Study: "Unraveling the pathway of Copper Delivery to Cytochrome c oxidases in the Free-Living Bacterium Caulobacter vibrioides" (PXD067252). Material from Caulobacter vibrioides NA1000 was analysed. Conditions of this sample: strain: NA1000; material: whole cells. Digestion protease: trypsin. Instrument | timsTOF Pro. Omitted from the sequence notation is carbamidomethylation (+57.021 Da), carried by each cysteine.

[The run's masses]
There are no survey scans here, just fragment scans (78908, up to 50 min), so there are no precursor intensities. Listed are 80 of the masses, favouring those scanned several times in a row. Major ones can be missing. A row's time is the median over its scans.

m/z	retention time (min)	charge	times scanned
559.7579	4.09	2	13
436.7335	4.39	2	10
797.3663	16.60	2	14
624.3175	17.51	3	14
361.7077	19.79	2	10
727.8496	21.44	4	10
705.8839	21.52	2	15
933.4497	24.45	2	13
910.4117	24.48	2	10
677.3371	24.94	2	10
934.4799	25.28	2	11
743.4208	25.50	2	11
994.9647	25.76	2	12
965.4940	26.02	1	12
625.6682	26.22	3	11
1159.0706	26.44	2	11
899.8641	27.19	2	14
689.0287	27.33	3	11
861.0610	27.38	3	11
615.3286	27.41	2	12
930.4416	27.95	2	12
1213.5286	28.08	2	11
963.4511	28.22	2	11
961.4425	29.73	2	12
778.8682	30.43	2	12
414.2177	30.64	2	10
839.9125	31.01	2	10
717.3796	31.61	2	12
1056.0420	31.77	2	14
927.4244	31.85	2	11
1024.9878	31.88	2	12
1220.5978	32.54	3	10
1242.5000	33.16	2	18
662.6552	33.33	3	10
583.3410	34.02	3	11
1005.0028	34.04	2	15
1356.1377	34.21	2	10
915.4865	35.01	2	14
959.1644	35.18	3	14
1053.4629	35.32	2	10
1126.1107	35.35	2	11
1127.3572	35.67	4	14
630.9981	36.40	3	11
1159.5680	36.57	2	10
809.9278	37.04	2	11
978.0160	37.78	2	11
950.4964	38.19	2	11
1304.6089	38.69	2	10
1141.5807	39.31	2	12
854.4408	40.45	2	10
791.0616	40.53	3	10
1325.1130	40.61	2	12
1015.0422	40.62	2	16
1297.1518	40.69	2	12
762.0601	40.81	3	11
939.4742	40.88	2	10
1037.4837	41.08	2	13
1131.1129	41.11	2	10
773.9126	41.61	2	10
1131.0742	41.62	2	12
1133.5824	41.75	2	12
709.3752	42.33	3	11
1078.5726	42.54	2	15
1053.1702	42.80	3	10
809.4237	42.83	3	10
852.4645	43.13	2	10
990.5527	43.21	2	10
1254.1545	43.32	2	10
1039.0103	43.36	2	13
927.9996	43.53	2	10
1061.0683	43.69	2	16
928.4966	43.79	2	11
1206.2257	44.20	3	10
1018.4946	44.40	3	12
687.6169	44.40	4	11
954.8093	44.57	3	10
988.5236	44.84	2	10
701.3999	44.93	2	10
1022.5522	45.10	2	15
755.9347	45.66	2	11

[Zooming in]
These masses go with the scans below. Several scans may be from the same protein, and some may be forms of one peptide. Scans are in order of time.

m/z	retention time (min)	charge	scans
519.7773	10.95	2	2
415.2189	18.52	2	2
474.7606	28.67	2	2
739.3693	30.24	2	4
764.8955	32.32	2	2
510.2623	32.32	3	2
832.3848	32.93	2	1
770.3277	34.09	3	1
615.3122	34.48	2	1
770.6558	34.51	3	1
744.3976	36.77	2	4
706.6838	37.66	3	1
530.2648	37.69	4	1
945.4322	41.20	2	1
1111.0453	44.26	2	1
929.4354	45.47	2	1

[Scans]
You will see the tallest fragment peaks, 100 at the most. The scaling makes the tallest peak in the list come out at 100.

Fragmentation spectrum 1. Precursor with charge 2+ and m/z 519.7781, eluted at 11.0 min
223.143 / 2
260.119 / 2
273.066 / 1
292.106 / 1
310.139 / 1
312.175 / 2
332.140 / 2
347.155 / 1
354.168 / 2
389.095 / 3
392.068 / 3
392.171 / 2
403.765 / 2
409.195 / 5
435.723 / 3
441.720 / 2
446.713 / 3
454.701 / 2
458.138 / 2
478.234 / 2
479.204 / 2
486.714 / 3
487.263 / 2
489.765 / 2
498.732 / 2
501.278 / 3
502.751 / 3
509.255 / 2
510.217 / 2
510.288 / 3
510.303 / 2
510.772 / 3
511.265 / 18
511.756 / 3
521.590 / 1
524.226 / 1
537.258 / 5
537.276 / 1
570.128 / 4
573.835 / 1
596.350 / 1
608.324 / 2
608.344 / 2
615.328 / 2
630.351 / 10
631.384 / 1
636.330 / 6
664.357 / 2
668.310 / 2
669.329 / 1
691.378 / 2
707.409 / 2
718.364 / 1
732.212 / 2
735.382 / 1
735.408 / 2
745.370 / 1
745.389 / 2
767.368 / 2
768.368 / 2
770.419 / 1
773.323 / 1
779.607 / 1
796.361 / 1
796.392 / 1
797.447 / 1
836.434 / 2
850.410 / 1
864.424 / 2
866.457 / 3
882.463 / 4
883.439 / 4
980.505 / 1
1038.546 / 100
Annotated peaks: [(630.351, "y6"), (745.389, "y7 +D"), (441.720, "y8(2+) +H"), (409.195, "b3 +RHD"), (537.258, "b5 +GA"), (636.330, "b6 +V"), (735.382, "b7 +V"), (864.424, "b8 +E"), (392.171, "b3-17"), (718.364, "b7-17"), (509.255, "a5"), (608.324, "a6"), (836.434, "a8"), (510.772, "prec-18(2+)"), (511.265, "prec-17(2+)"), (1038.546, "prec")]
Possible identities:
#1 RHDGAVVER: very likely
Protein: Putative 8-amino-7-oxononanoate synthase (bioF, B8GVE2)

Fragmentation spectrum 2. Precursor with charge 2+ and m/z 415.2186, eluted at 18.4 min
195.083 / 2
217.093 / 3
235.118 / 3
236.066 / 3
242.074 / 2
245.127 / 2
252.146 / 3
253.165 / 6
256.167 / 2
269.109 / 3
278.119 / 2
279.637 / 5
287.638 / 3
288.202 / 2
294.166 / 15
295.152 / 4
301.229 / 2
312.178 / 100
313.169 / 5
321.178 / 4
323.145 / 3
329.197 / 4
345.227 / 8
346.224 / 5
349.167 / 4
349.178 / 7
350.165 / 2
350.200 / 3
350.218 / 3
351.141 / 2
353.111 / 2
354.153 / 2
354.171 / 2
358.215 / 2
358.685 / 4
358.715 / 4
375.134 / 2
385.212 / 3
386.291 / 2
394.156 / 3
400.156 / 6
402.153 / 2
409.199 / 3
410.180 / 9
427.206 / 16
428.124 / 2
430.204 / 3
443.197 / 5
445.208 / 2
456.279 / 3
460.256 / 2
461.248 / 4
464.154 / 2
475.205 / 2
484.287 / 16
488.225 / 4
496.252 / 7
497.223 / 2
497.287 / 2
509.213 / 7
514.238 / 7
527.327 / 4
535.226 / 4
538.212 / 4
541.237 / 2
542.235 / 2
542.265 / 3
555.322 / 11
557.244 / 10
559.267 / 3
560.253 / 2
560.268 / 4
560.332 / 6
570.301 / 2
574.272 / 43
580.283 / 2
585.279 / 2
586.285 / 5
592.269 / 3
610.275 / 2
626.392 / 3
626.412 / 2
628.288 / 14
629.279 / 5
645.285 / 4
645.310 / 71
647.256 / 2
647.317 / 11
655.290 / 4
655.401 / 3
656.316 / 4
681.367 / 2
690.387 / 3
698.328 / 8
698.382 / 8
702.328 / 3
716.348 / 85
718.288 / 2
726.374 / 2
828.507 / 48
Annotated peaks: none made
Possible identities: unassigned

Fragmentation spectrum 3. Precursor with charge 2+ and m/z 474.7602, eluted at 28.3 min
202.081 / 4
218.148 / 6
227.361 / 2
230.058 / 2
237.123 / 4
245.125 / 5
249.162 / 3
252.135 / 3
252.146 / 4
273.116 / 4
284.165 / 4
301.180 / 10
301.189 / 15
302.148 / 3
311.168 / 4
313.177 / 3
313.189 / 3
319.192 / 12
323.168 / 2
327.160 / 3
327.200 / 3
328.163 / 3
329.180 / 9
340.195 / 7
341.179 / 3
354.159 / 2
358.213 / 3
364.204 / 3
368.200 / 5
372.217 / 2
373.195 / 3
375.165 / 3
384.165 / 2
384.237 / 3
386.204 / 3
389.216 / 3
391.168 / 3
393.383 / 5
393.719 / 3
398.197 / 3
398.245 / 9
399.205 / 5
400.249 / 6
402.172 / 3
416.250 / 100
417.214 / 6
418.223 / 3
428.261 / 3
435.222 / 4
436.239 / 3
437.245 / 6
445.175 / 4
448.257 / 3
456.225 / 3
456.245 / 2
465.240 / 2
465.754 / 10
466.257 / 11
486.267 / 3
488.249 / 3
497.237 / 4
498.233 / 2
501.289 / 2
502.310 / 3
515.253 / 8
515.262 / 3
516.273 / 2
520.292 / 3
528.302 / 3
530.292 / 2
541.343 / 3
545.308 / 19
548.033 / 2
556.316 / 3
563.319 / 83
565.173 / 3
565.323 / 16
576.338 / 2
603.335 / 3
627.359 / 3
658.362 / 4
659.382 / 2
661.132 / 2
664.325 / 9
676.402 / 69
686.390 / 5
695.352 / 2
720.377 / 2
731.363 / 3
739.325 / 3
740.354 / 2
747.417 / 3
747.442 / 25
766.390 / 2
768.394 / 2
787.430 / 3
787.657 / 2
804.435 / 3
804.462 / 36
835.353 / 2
Annotated peaks: [(218.148, "y2 +AK"), (319.192, "y3 +T"), (416.250, "y4 +P"), (563.319, "y5 +F"), (676.402, "y6 +L"), (747.442, "y7 +A"), (804.462, "y8 +G"), (202.081, "b3 +GSG"), (273.116, "b4 +A"), (386.204, "b5 +L"), (731.363, "b8 +FPT"), (301.189, "y3-18"), (398.245, "y4-18"), (545.308, "y5-18"), (659.382, "y6-17"), (787.430, "y8-17"), (437.245, "y9-18(2+)"), (368.200, "b5-18"), (515.262, "b6-18"), (245.125, "a4"), (465.754, "prec-18(2+)"), (466.257, "prec-17(2+)"), (329.180, "internal SGAL"), (358.213, "internal LFP"), (389.216, "internal GALF"), (417.214, "internal FPTA")]
Possible identities:
#1 GSGALFPTAK: near certain
Protein: Putative 8-amino-7-oxononanoate synthase (bioF, B8GVE2)

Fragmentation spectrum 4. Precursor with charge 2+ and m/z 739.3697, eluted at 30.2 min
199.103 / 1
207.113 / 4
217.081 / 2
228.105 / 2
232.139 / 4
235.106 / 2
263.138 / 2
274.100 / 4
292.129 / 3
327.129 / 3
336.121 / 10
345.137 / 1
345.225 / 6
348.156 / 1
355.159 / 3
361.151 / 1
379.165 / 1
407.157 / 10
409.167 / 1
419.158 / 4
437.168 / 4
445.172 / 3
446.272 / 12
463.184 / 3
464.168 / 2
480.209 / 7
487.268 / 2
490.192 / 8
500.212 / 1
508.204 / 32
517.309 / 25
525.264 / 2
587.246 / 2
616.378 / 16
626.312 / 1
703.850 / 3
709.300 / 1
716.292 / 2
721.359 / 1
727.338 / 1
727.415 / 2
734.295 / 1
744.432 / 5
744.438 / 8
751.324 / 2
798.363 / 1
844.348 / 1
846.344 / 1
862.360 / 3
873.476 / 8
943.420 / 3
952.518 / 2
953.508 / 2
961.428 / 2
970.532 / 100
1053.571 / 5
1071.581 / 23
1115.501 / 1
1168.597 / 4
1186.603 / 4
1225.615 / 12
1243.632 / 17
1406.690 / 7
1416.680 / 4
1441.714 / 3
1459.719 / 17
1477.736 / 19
Annotated peaks: [(232.139, "y2 +GR"), (345.225, "y3 +L"), (446.272, "y4 +T"), (517.309, "y5 +A"), (616.378, "y6 +V"), (744.438, "y7 +Q"), (873.476, "y8 +E"), (970.532, "y9 +P"), (1071.581, "y10 +T"), (1186.603, "y11 +D"), (1243.632, "y12 +G"), (1406.690, "y13 +Y"), (703.850, "y13(2+)"), (235.106, "b2 +AY"), (292.129, "b3 +G"), (407.157, "b4 +D"), (508.204, "b5 +T"), (734.295, "b7 +PE"), (862.360, "b8 +Q"), (961.428, "b9 +V"), (727.415, "y7-17"), (952.518, "y9-18"), (953.508, "y9-17"), (1053.571, "y10-18"), (1168.597, "y11-18"), (1225.615, "y12-18"), (490.192, "b5-18"), (587.246, "b6-18"), (716.292, "b7-18"), (844.348, "b8-18"), (943.420, "b9-18"), (1115.501, "b11-18"), (207.113, "a2"), (480.209, "a5"), (1477.736, "prec"), (217.081, "internal DT"), (336.121, "internal YGD"), (355.159, "internal PEQ"), (437.168, "internal YGDT"), (525.264, "internal PEQVA"), (626.312, "internal PEQVAT")]
Possible identities:
#1 AYGDTPEQVATLGR: near certain
Protein: beta-N-acetylhexosaminidase (CCNA_02085, A0A0H3C9G9)

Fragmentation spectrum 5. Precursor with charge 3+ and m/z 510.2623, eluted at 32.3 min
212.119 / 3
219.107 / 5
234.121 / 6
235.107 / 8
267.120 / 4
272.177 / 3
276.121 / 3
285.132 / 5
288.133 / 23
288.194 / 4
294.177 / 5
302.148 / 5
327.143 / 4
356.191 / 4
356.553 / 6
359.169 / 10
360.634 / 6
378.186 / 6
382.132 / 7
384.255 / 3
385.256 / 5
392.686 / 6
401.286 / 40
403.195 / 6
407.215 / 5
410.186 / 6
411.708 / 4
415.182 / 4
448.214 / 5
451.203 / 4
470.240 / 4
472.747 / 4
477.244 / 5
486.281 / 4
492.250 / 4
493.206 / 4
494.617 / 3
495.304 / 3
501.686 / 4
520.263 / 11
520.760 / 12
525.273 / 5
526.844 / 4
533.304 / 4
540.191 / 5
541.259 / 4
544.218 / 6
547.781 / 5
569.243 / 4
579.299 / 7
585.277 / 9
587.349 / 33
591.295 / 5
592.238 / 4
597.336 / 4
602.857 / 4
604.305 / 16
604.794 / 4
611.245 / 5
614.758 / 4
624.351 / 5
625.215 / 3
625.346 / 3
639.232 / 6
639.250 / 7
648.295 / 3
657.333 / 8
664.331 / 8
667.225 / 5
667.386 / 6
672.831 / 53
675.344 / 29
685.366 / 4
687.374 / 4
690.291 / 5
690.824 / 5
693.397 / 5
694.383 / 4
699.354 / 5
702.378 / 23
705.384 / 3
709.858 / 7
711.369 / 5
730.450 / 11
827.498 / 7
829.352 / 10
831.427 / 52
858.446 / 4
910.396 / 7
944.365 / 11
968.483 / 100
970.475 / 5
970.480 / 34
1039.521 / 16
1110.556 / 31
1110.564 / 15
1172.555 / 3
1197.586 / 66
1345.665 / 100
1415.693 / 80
Annotated peaks: [(401.286, "y3 +IIR"), (587.349, "y5 +AD"), (294.177, "y5(2+)"), (702.378, "y6 +D"), (831.427, "y7 +E"), (968.483, "y8 +H"), (1039.521, "y9 +A"), (520.263, "y9(2+)"), (1110.556, "y10 +A"), (1197.586, "y11 +S"), (672.831, "y12(2+) +F"), (1415.693, "y13 +A"), (384.255, "y3-17"), (407.215, "y7-18(2+)"), (699.354, "y13-18(2+)"), (235.107, "internal FS"), (415.182, "internal DADI"), (520.760, "y9(2+) 13C")]
Possible identities:
#1 IAFSAAHEDADIIR: near certain
Protein: Putative 8-amino-7-oxononanoate synthase (bioF, B8GVE2)

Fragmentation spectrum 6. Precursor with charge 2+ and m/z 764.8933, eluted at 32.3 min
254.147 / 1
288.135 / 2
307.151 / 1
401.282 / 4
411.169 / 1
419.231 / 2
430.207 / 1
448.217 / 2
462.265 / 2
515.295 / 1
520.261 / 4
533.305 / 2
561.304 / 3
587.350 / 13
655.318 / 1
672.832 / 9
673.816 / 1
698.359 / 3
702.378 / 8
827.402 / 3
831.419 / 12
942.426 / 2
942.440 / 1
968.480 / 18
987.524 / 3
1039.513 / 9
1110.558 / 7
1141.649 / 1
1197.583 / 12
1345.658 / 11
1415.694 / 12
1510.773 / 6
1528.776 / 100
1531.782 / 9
The same neutral mass as scan 5, in a different charge state and at about the same time. Recurring here: that scan's y7, y8, y9, y9(2+), y10, y11, y12(2+) and y13.
Annotated peaks: [(401.282, "y3 +IIR"), (587.350, "y5 +AD"), (702.378, "y6 +D"), (831.419, "y7 +E"), (968.480, "y8 +H"), (1039.513, "y9 +A"), (520.261, "y9(2+)"), (1110.558, "y10 +A"), (1197.583, "y11 +S"), (672.832, "y12(2+) +F"), (1415.694, "y13 +A"), (419.231, "b4"), (561.304, "b6 +AA"), (698.359, "b7 +H"), (827.402, "b8 +E"), (942.426, "b9 +D"), (533.305, "a6"), (1528.776, "prec")]
Possible identities:
#1 IAFSAAHEDADIIR: near certain
Protein: Putative 8-amino-7-oxononanoate synthase (bioF, B8GVE2)

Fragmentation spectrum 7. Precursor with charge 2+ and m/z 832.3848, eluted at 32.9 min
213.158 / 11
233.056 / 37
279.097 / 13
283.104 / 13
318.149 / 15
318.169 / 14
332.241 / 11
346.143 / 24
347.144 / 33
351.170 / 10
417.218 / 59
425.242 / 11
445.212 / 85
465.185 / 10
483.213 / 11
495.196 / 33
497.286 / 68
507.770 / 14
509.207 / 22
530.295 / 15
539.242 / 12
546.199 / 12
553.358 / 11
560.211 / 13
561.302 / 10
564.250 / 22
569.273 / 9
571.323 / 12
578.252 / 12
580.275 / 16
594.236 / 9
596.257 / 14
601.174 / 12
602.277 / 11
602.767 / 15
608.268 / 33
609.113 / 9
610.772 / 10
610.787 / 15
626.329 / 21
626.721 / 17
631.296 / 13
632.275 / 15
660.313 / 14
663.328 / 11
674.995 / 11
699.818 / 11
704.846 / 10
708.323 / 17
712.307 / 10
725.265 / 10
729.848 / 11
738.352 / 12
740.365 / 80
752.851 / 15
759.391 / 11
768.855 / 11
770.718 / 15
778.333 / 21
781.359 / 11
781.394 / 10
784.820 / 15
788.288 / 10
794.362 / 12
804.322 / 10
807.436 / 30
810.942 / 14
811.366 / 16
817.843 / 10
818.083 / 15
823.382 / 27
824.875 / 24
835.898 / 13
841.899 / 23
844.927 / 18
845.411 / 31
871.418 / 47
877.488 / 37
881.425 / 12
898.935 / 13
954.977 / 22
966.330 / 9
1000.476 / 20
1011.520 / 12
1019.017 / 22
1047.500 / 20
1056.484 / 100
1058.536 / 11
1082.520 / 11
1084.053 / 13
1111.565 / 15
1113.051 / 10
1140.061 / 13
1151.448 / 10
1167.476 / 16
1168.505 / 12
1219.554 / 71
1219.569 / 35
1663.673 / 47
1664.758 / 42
Annotated peaks: none made
Possible identities: unknown

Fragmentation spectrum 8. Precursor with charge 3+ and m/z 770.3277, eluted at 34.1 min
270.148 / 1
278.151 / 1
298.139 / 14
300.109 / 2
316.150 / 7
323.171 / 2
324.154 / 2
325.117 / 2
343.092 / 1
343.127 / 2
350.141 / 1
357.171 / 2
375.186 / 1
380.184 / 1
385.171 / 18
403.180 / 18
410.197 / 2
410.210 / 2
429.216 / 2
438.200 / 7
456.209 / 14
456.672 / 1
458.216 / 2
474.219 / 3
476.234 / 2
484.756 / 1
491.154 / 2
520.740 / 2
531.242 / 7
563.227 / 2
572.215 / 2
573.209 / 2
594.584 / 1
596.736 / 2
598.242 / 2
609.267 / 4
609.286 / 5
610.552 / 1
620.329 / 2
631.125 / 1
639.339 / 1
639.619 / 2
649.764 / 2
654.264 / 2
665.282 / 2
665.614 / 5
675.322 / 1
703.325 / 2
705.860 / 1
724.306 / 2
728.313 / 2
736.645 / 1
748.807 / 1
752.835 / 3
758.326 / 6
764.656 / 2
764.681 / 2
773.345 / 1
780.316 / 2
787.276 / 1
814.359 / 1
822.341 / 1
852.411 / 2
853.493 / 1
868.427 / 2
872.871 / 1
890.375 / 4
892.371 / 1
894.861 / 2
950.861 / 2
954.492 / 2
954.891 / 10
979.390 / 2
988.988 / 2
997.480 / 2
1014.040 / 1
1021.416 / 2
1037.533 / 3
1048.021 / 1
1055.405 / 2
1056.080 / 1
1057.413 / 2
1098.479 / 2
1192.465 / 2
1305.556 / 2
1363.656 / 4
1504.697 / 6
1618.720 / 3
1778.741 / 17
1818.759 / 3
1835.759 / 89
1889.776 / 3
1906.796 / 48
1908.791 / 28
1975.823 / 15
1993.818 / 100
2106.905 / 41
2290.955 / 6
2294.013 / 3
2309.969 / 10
Annotated peaks: [(278.151, "y2 +MK"), (609.267, "y5 +MAE"), (724.306, "y6 +D"), (1055.405, "y9 +CNG"), (1192.465, "y10 +H"), (596.736, "y10(2+)"), (1305.556, "y11 +L"), (1618.720, "y14 +DVV"), (1778.741, "y15 +C"), (1835.759, "y16 +G"), (1906.796, "y17 +A"), (1993.818, "y18 +S"), (665.282, "y18(3+)"), (2106.905, "y19 +L"), (316.150, "b3 +DSL"), (403.180, "b4 +S"), (474.219, "b5 +A"), (531.242, "b6 +G"), (1818.759, "y16-17"), (1889.776, "y17-17"), (1975.823, "y18-18"), (298.139, "b3-18"), (385.171, "b4-18"), (456.209, "b5-18"), (375.186, "a4"), (764.656, "prec-17(3+)"), (665.614, "y18(3+) 13C")]
Possible identities:
#1 DSLSAGCDVVLHCNGDMAEMK: near certain
Protein: beta-N-acetylhexosaminidase (CCNA_02085, A0A0H3C9G9)

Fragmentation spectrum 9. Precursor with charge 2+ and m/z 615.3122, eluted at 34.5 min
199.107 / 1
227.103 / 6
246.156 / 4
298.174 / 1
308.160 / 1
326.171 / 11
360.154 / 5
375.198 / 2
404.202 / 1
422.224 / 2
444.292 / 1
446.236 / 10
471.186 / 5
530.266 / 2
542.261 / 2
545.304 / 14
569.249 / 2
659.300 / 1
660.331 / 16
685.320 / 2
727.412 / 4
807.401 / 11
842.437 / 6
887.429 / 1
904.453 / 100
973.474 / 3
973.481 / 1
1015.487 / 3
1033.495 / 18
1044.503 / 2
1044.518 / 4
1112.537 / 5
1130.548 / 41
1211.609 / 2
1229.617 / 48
Annotated peaks: [(246.156, "y2 +AR"), (375.198, "y3 +E"), (446.236, "y4 +A"), (545.304, "y5 +V"), (660.331, "y6 +D"), (807.401, "y7 +F"), (404.202, "y7(2+)"), (904.453, "y8 +P"), (1033.495, "y9 +E"), (1130.548, "y10 +P"), (326.171, "b3 +VPE"), (685.320, "b6 +PFD"), (887.429, "y8-17"), (1015.487, "y9-18"), (1112.537, "y10-18"), (308.160, "b3-18"), (298.174, "a3"), (1229.617, "prec"), (199.107, "internal PE-28"), (227.103, "internal PE"), (360.154, "internal PFD"), (659.300, "internal PFDVAE")]
Possible identities:
#1 VPEPFDVAEAR: near certain
Protein: beta-N-acetylhexosaminidase (CCNA_02085, A0A0H3C9G9)

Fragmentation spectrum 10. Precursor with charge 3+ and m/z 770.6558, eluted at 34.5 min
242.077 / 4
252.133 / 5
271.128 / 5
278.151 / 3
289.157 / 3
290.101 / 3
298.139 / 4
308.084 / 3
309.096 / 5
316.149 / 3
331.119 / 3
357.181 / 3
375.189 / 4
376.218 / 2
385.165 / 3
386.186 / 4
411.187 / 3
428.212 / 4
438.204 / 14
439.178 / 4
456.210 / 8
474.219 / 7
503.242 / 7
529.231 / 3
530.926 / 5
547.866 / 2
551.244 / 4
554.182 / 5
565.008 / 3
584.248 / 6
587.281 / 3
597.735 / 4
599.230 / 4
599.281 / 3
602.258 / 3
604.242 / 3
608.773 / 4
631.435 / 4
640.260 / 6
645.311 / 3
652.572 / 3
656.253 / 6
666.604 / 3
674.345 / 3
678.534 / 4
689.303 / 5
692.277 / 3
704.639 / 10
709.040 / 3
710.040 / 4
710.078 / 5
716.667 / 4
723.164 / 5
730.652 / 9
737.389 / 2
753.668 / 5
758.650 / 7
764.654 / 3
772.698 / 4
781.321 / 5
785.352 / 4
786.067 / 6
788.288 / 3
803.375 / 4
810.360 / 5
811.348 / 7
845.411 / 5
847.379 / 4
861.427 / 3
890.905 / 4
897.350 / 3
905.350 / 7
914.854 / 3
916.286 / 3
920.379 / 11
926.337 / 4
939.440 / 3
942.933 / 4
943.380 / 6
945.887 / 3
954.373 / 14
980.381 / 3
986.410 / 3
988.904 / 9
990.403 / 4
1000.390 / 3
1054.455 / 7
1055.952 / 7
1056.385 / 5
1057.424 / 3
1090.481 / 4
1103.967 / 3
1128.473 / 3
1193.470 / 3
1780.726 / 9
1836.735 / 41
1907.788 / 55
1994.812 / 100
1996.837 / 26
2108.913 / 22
Relative to scan 8, the neutral mass is about 0.98 Da heavier. Recurring here: that scan's b3, b5 and y2. Moved by the same mass: scan 8's y9 to 1056.385, y16 to 1836.735, y17 to 1907.788, y18 to 1994.812.
Annotated peaks: [(278.151, "y2 +MK"), (781.321, "y7"), (1056.385, "y9 +CN(+0.98)"), (810.360, "y14(2+)"), (1836.735, "y16 +GC"), (1907.788, "y17 +A"), (954.373, "y17(2+)"), (1994.812, "y18 +S"), (1054.455, "y19(2+) +L"), (316.149, "b3 +DSL"), (474.219, "b5 +SA"), (905.350, "b9"), (945.887, "y17-17(2+)"), (988.904, "y18-18(2+)"), (298.139, "b3-18"), (385.165, "b4-18"), (456.210, "b5-18"), (788.288, "b8-18"), (986.410, "b10-18"), (943.380, "b18-18(2+)"), (764.654, "prec-18(3+)")]
Possible identities:
#1 DSLSAGCDVVLHCN(+0.98)GDMAEMK: very likely
Protein: beta-N-acetylhexosaminidase (CCNA_02085, A0A0H3C9G9)

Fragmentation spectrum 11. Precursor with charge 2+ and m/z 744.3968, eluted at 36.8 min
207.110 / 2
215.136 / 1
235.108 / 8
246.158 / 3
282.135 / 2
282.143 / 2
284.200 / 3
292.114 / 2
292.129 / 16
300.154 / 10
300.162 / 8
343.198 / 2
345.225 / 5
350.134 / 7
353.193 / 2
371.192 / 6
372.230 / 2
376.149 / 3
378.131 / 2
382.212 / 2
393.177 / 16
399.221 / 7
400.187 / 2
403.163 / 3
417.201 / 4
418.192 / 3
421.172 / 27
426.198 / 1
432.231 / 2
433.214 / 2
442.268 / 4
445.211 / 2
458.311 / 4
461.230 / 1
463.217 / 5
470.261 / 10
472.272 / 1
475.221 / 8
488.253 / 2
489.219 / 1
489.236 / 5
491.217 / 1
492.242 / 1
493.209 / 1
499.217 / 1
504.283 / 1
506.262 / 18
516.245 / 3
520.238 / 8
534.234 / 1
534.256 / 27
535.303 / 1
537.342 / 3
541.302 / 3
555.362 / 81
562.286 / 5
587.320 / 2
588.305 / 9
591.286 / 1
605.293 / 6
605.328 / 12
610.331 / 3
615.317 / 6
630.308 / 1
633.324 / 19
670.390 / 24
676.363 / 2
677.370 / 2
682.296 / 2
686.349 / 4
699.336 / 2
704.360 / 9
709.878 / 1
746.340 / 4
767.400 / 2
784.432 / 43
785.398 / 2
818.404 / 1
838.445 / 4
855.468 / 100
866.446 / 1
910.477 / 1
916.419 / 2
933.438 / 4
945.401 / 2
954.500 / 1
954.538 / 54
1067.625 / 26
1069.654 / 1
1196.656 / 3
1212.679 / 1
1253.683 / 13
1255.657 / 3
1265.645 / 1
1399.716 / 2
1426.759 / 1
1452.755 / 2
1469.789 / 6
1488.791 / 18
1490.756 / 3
Annotated peaks: [(246.158, "y2 +AR"), (345.225, "y3 +V"), (458.311, "y4 +L"), (555.362, "y5 +P"), (670.390, "y6 +D"), (784.432, "y7 +N"), (855.468, "y8 +A"), (954.538, "y9 +V"), (1067.625, "y10 +L"), (1196.656, "y11 +E"), (1253.683, "y12 +G"), (235.108, "b2 +AY"), (292.129, "b3 +G"), (421.172, "b4 +E"), (534.256, "b5 +L"), (633.324, "b6 +V"), (704.360, "b7 +A"), (818.404, "b8 +N"), (933.438, "b9 +D"), (767.400, "y7-17"), (838.445, "y8-17"), (1399.716, "y13-17"), (403.163, "b4-18"), (516.245, "b5-18"), (615.317, "b6-18"), (686.349, "b7-18"), (393.177, "a4"), (506.262, "a5"), (605.328, "a6"), (676.363, "a7"), (282.143, "internal GEL-18"), (300.154, "internal GEL"), (350.134, "internal YGE"), (399.221, "internal GELV"), (463.217, "internal YGEL")]
Possible identities:
#1 AYGELVANDPLVAR: near certain
Protein: beta-N-acetylhexosaminidase (CCNA_02085, A0A0H3C9G9)

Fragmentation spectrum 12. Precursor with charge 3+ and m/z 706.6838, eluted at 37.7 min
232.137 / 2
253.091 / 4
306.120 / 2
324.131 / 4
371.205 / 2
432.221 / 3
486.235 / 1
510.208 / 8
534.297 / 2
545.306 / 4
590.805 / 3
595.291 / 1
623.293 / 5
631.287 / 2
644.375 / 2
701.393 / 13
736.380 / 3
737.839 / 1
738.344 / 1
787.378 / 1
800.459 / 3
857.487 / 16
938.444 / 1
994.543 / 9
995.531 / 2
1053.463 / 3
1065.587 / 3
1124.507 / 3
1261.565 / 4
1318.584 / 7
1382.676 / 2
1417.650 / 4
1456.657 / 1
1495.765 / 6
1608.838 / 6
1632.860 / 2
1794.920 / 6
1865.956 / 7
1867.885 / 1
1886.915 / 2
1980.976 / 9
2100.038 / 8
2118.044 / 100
Annotated peaks: [(232.137, "y2 +GR"), (432.221, "y4 +AE"), (545.306, "y5 +L"), (644.375, "y6 +V"), (701.393, "y7 +G"), (800.459, "y8 +V"), (857.487, "y9 +G"), (994.543, "y10 +H"), (1065.587, "y11 +A"), (590.805, "y12(2+) +D"), (1382.676, "y14 +SD"), (1495.765, "y15 +L"), (1608.838, "y16 +L"), (1794.920, "y17 +W"), (1865.956, "y18 +A"), (1980.976, "y19 +D"), (253.091, "b2 +HD"), (324.131, "b3 +A"), (510.208, "b4 +W"), (623.293, "b5 +L"), (736.380, "b6 +L"), (938.444, "b8 +SD"), (1053.463, "b9 +D"), (1124.507, "b10 +A"), (1261.565, "b11 +H"), (631.287, "b11(2+)"), (1318.584, "b12 +G"), (1417.650, "b13 +V"), (737.839, "b14(2+) +G"), (787.378, "b15(2+) +V"), (1886.915, "b18 +LAE"), (306.120, "b3-18"), (1456.657, "b14-18"), (2118.044, "prec"), (486.235, "internal DAWL"), (738.344, "b14(2+) 13C")]
Possible identities:
#1 HDAWLLSDDAHGVGVLAEGR: near certain
Protein: Putative 8-amino-7-oxononanoate synthase (bioF, B8GVE2)

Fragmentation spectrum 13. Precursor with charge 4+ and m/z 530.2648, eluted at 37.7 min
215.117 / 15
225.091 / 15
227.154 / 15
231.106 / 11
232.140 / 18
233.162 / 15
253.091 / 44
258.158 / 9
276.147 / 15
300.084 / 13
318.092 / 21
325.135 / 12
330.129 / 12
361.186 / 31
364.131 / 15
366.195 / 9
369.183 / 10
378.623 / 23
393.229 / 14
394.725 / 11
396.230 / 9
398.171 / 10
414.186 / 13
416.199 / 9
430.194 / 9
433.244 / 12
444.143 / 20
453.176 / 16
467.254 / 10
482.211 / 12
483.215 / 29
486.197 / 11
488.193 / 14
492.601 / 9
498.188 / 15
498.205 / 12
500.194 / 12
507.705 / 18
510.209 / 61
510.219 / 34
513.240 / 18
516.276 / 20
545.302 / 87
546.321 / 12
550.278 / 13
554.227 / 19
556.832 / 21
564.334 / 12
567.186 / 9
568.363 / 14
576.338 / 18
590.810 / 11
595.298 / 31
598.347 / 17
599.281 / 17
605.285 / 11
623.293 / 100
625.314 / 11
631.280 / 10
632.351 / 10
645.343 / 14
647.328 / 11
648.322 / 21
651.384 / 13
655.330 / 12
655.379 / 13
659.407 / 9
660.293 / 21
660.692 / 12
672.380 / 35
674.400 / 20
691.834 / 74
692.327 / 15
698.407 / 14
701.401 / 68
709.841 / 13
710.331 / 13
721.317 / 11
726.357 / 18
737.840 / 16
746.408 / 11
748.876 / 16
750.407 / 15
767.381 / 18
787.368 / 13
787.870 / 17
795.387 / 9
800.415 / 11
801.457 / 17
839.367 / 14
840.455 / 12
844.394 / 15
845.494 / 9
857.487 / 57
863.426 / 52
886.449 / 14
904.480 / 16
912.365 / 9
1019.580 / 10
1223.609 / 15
Same neutral mass as scan 12, at another charge and at about the same time. The peaks in common include scan 12's b11(2+), b14(2+), b15(2+), y2, y5, y7, y9 and y12(2+).
Annotated peaks: [(232.140, "y2 +GR"), (361.186, "y3 +E"), (545.302, "y5 +LA"), (701.401, "y7 +GV"), (857.487, "y9 +GV"), (590.810, "y12(2+) +DAH"), (648.322, "y13(2+) +D"), (691.834, "y14(2+) +S"), (253.091, "b2 +HD"), (510.209, "b4 +AW"), (623.293, "b5 +L"), (631.280, "b11(2+)"), (737.840, "b14(2+) +GVG"), (787.368, "b15(2+) +V"), (215.117, "y2-17"), (840.455, "y9-17"), (605.285, "b5-18"), (482.211, "a4"), (595.298, "a5"), (300.084, "internal SDD-18"), (318.092, "internal SDD"), (787.870, "b15(2+) 13C")]
Possible identities:
#1 HDAWLLSDDAHGVGVLAEGR: near certain
Protein: Putative 8-amino-7-oxononanoate synthase (bioF, B8GVE2)

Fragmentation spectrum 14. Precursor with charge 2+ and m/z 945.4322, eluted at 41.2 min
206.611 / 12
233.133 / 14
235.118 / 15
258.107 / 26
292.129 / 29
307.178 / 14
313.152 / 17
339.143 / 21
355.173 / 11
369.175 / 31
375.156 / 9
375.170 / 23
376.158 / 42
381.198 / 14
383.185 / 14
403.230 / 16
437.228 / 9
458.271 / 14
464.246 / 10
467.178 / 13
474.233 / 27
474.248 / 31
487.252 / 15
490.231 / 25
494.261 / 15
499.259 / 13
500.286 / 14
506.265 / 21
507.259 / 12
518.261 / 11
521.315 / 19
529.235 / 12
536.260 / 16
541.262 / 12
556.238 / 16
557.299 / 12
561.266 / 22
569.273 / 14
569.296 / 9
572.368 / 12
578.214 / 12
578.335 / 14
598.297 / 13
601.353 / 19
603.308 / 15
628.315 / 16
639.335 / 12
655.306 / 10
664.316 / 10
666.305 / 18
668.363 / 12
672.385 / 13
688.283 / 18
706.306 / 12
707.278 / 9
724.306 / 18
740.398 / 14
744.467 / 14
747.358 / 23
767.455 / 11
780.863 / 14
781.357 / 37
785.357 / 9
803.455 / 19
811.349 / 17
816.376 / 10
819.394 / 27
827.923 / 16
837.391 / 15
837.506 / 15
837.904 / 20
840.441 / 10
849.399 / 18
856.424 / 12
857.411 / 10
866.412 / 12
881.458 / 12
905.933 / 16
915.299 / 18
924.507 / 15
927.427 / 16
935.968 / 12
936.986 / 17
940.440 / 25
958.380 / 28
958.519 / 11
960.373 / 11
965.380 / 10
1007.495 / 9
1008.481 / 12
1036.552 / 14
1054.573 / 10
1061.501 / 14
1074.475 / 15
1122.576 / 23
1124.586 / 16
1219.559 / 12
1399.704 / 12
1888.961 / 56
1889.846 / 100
Annotated peaks: [(494.261, "y4"), (724.306, "y6 +DD"), (811.349, "y7 +S"), (958.380, "y8 +M(+15.99)"), (780.863, "y14(2+)"), (837.391, "y15(2+) +I"), (706.306, "b7"), (819.394, "b8 +L"), (707.278, "y6-17"), (369.175, "b4-18"), (688.283, "b7-18"), (1061.501, "b10-18"), (1889.846, "prec")]
Possible identities:
#1 ESIGFDGLLM(+15.99)SDDLSM(+15.99)K: very likely
Protein: beta-N-acetylhexosaminidase (CCNA_02085, A0A0H3C9G9)

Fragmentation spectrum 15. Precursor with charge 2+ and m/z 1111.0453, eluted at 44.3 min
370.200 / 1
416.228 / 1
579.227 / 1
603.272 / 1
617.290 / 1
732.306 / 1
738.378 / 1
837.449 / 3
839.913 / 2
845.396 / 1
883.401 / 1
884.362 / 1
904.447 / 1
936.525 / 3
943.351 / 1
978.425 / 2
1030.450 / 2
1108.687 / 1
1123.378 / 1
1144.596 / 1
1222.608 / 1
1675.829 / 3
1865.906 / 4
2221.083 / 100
Annotated peaks: [(738.378, "y6"), (837.449, "y7 +V"), (936.525, "y8 +V"), (1144.596, "y10 +AH"), (1675.829, "y15"), (845.396, "b8"), (2221.083, "prec")]
Possible identities:
#1 VLSDMPMAMTAHVVYTAIDR: very likely
Protein: beta-N-acetylhexosaminidase (CCNA_02085, A0A0H3C9G9)

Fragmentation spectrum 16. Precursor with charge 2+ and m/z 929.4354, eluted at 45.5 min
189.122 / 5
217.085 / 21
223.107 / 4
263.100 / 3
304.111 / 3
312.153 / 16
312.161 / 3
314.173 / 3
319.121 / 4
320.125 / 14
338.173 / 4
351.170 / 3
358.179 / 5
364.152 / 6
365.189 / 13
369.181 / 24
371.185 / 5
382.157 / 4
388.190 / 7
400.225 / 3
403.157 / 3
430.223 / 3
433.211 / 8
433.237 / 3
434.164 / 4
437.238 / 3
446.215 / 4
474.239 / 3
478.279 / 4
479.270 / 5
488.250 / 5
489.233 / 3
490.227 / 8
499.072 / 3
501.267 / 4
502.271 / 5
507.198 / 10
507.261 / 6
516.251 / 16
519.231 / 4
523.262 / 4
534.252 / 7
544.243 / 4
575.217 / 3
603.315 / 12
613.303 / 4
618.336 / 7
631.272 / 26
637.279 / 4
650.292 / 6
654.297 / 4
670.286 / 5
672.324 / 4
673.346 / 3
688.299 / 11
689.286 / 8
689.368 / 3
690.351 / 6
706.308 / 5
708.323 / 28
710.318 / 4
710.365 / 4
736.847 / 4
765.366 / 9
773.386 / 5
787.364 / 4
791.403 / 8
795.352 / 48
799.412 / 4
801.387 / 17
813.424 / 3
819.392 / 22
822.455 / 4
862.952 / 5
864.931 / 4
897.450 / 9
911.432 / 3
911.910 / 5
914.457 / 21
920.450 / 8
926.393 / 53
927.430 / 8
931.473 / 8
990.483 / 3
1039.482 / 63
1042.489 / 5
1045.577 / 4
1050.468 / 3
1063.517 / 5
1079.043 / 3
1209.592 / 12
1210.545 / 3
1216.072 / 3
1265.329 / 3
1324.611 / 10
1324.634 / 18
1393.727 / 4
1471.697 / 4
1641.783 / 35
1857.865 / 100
Against scan 14, the neutral mass is about 31.99 Da lighter. Recurring here: that scan's b7 and b8. Shifted by that mass: scan 14's y8 to 926.393.
Annotated peaks: [(365.189, "y3 +SMK"), (478.279, "y4 +L"), (708.323, "y6 +DD"), (795.352, "y7 +S"), (926.393, "y8 +M"), (1039.482, "y9 +L"), (1209.592, "y11 +GL"), (1324.611, "y12 +D"), (1471.697, "y13 +F"), (1641.783, "y15 +IG"), (217.085, "b2 +ES"), (534.252, "b5 +IGF"), (706.308, "b7 +DG"), (819.392, "b8 +L"), (1063.517, "b10 +LM"), (654.297, "y12-17(2+)"), (312.153, "b3-18"), (369.181, "b4-18"), (516.251, "b5-18"), (631.272, "b6-18"), (688.299, "b7-18"), (801.387, "b8-18"), (914.457, "b9-18"), (1857.865, "prec"), (320.125, "internal GFD"), (433.211, "internal IGFD")]
Possible identities:
#1 ESIGFDGLLMSDDLSMK: near certain
Protein: beta-N-acetylhexosaminidase (CCNA_02085, A0A0H3C9G9)

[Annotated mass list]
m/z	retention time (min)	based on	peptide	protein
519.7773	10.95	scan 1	RHDGAVVER	bioF
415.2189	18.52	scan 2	unknown	-
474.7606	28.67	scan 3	GSGALFPTAK	bioF
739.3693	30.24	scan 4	AYGDTPEQVATLGR	beta-N-acetylhexosaminidase (A0A0H3C9G9)
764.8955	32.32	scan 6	IAFSAAHEDADIIR	bioF
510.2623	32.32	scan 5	IAFSAAHEDADIIR	bioF
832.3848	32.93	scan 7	unknown	-
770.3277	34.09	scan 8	DSLSAGCDVVLHCNGDMAEMK	beta-N-acetylhexosaminidase (A0A0H3C9G9)
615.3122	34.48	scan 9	VPEPFDVAEAR	beta-N-acetylhexosaminidase (A0A0H3C9G9)
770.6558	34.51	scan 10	DSLSAGCDVVLHCN(+0.98)GDMAEMK	beta-N-acetylhexosaminidase (A0A0H3C9G9)
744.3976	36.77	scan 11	AYGELVANDPLVAR	beta-N-acetylhexosaminidase (A0A0H3C9G9)
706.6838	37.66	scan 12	HDAWLLSDDAHGVGVLAEGR	bioF
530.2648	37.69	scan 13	HDAWLLSDDAHGVGVLAEGR	bioF
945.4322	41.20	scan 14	ESIGFDGLLM(+15.99)SDDLSM(+15.99)K	beta-N-acetylhexosaminidase (A0A0H3C9G9)
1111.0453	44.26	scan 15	VLSDMPMAMTAHVVYTAIDR	beta-N-acetylhexosaminidase (A0A0H3C9G9)
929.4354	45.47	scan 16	ESIGFDGLLMSDDLSMK	beta-N-acetylhexosaminidase (A0A0H3C9G9)

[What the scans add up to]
- Scans 1, 3, 5, 6, 12 and 13: 4 peptides of Putative 8-amino-7-oxononanoate synthase (bioF, B8GVE2). These scans cover residues 29-37, 200-229 and 358-371 of its 384 residues.
- Scans 4, 8, 9, 10, 11, 14, 15 and 16: 6 peptides of beta-N-acetylhexosaminidase (CCNA_02085, A0A0H3C9G9). These scans cover residues 92-105, 147-160, 212-231, 248-264, 276-296 and 323-333 of its 345 residues.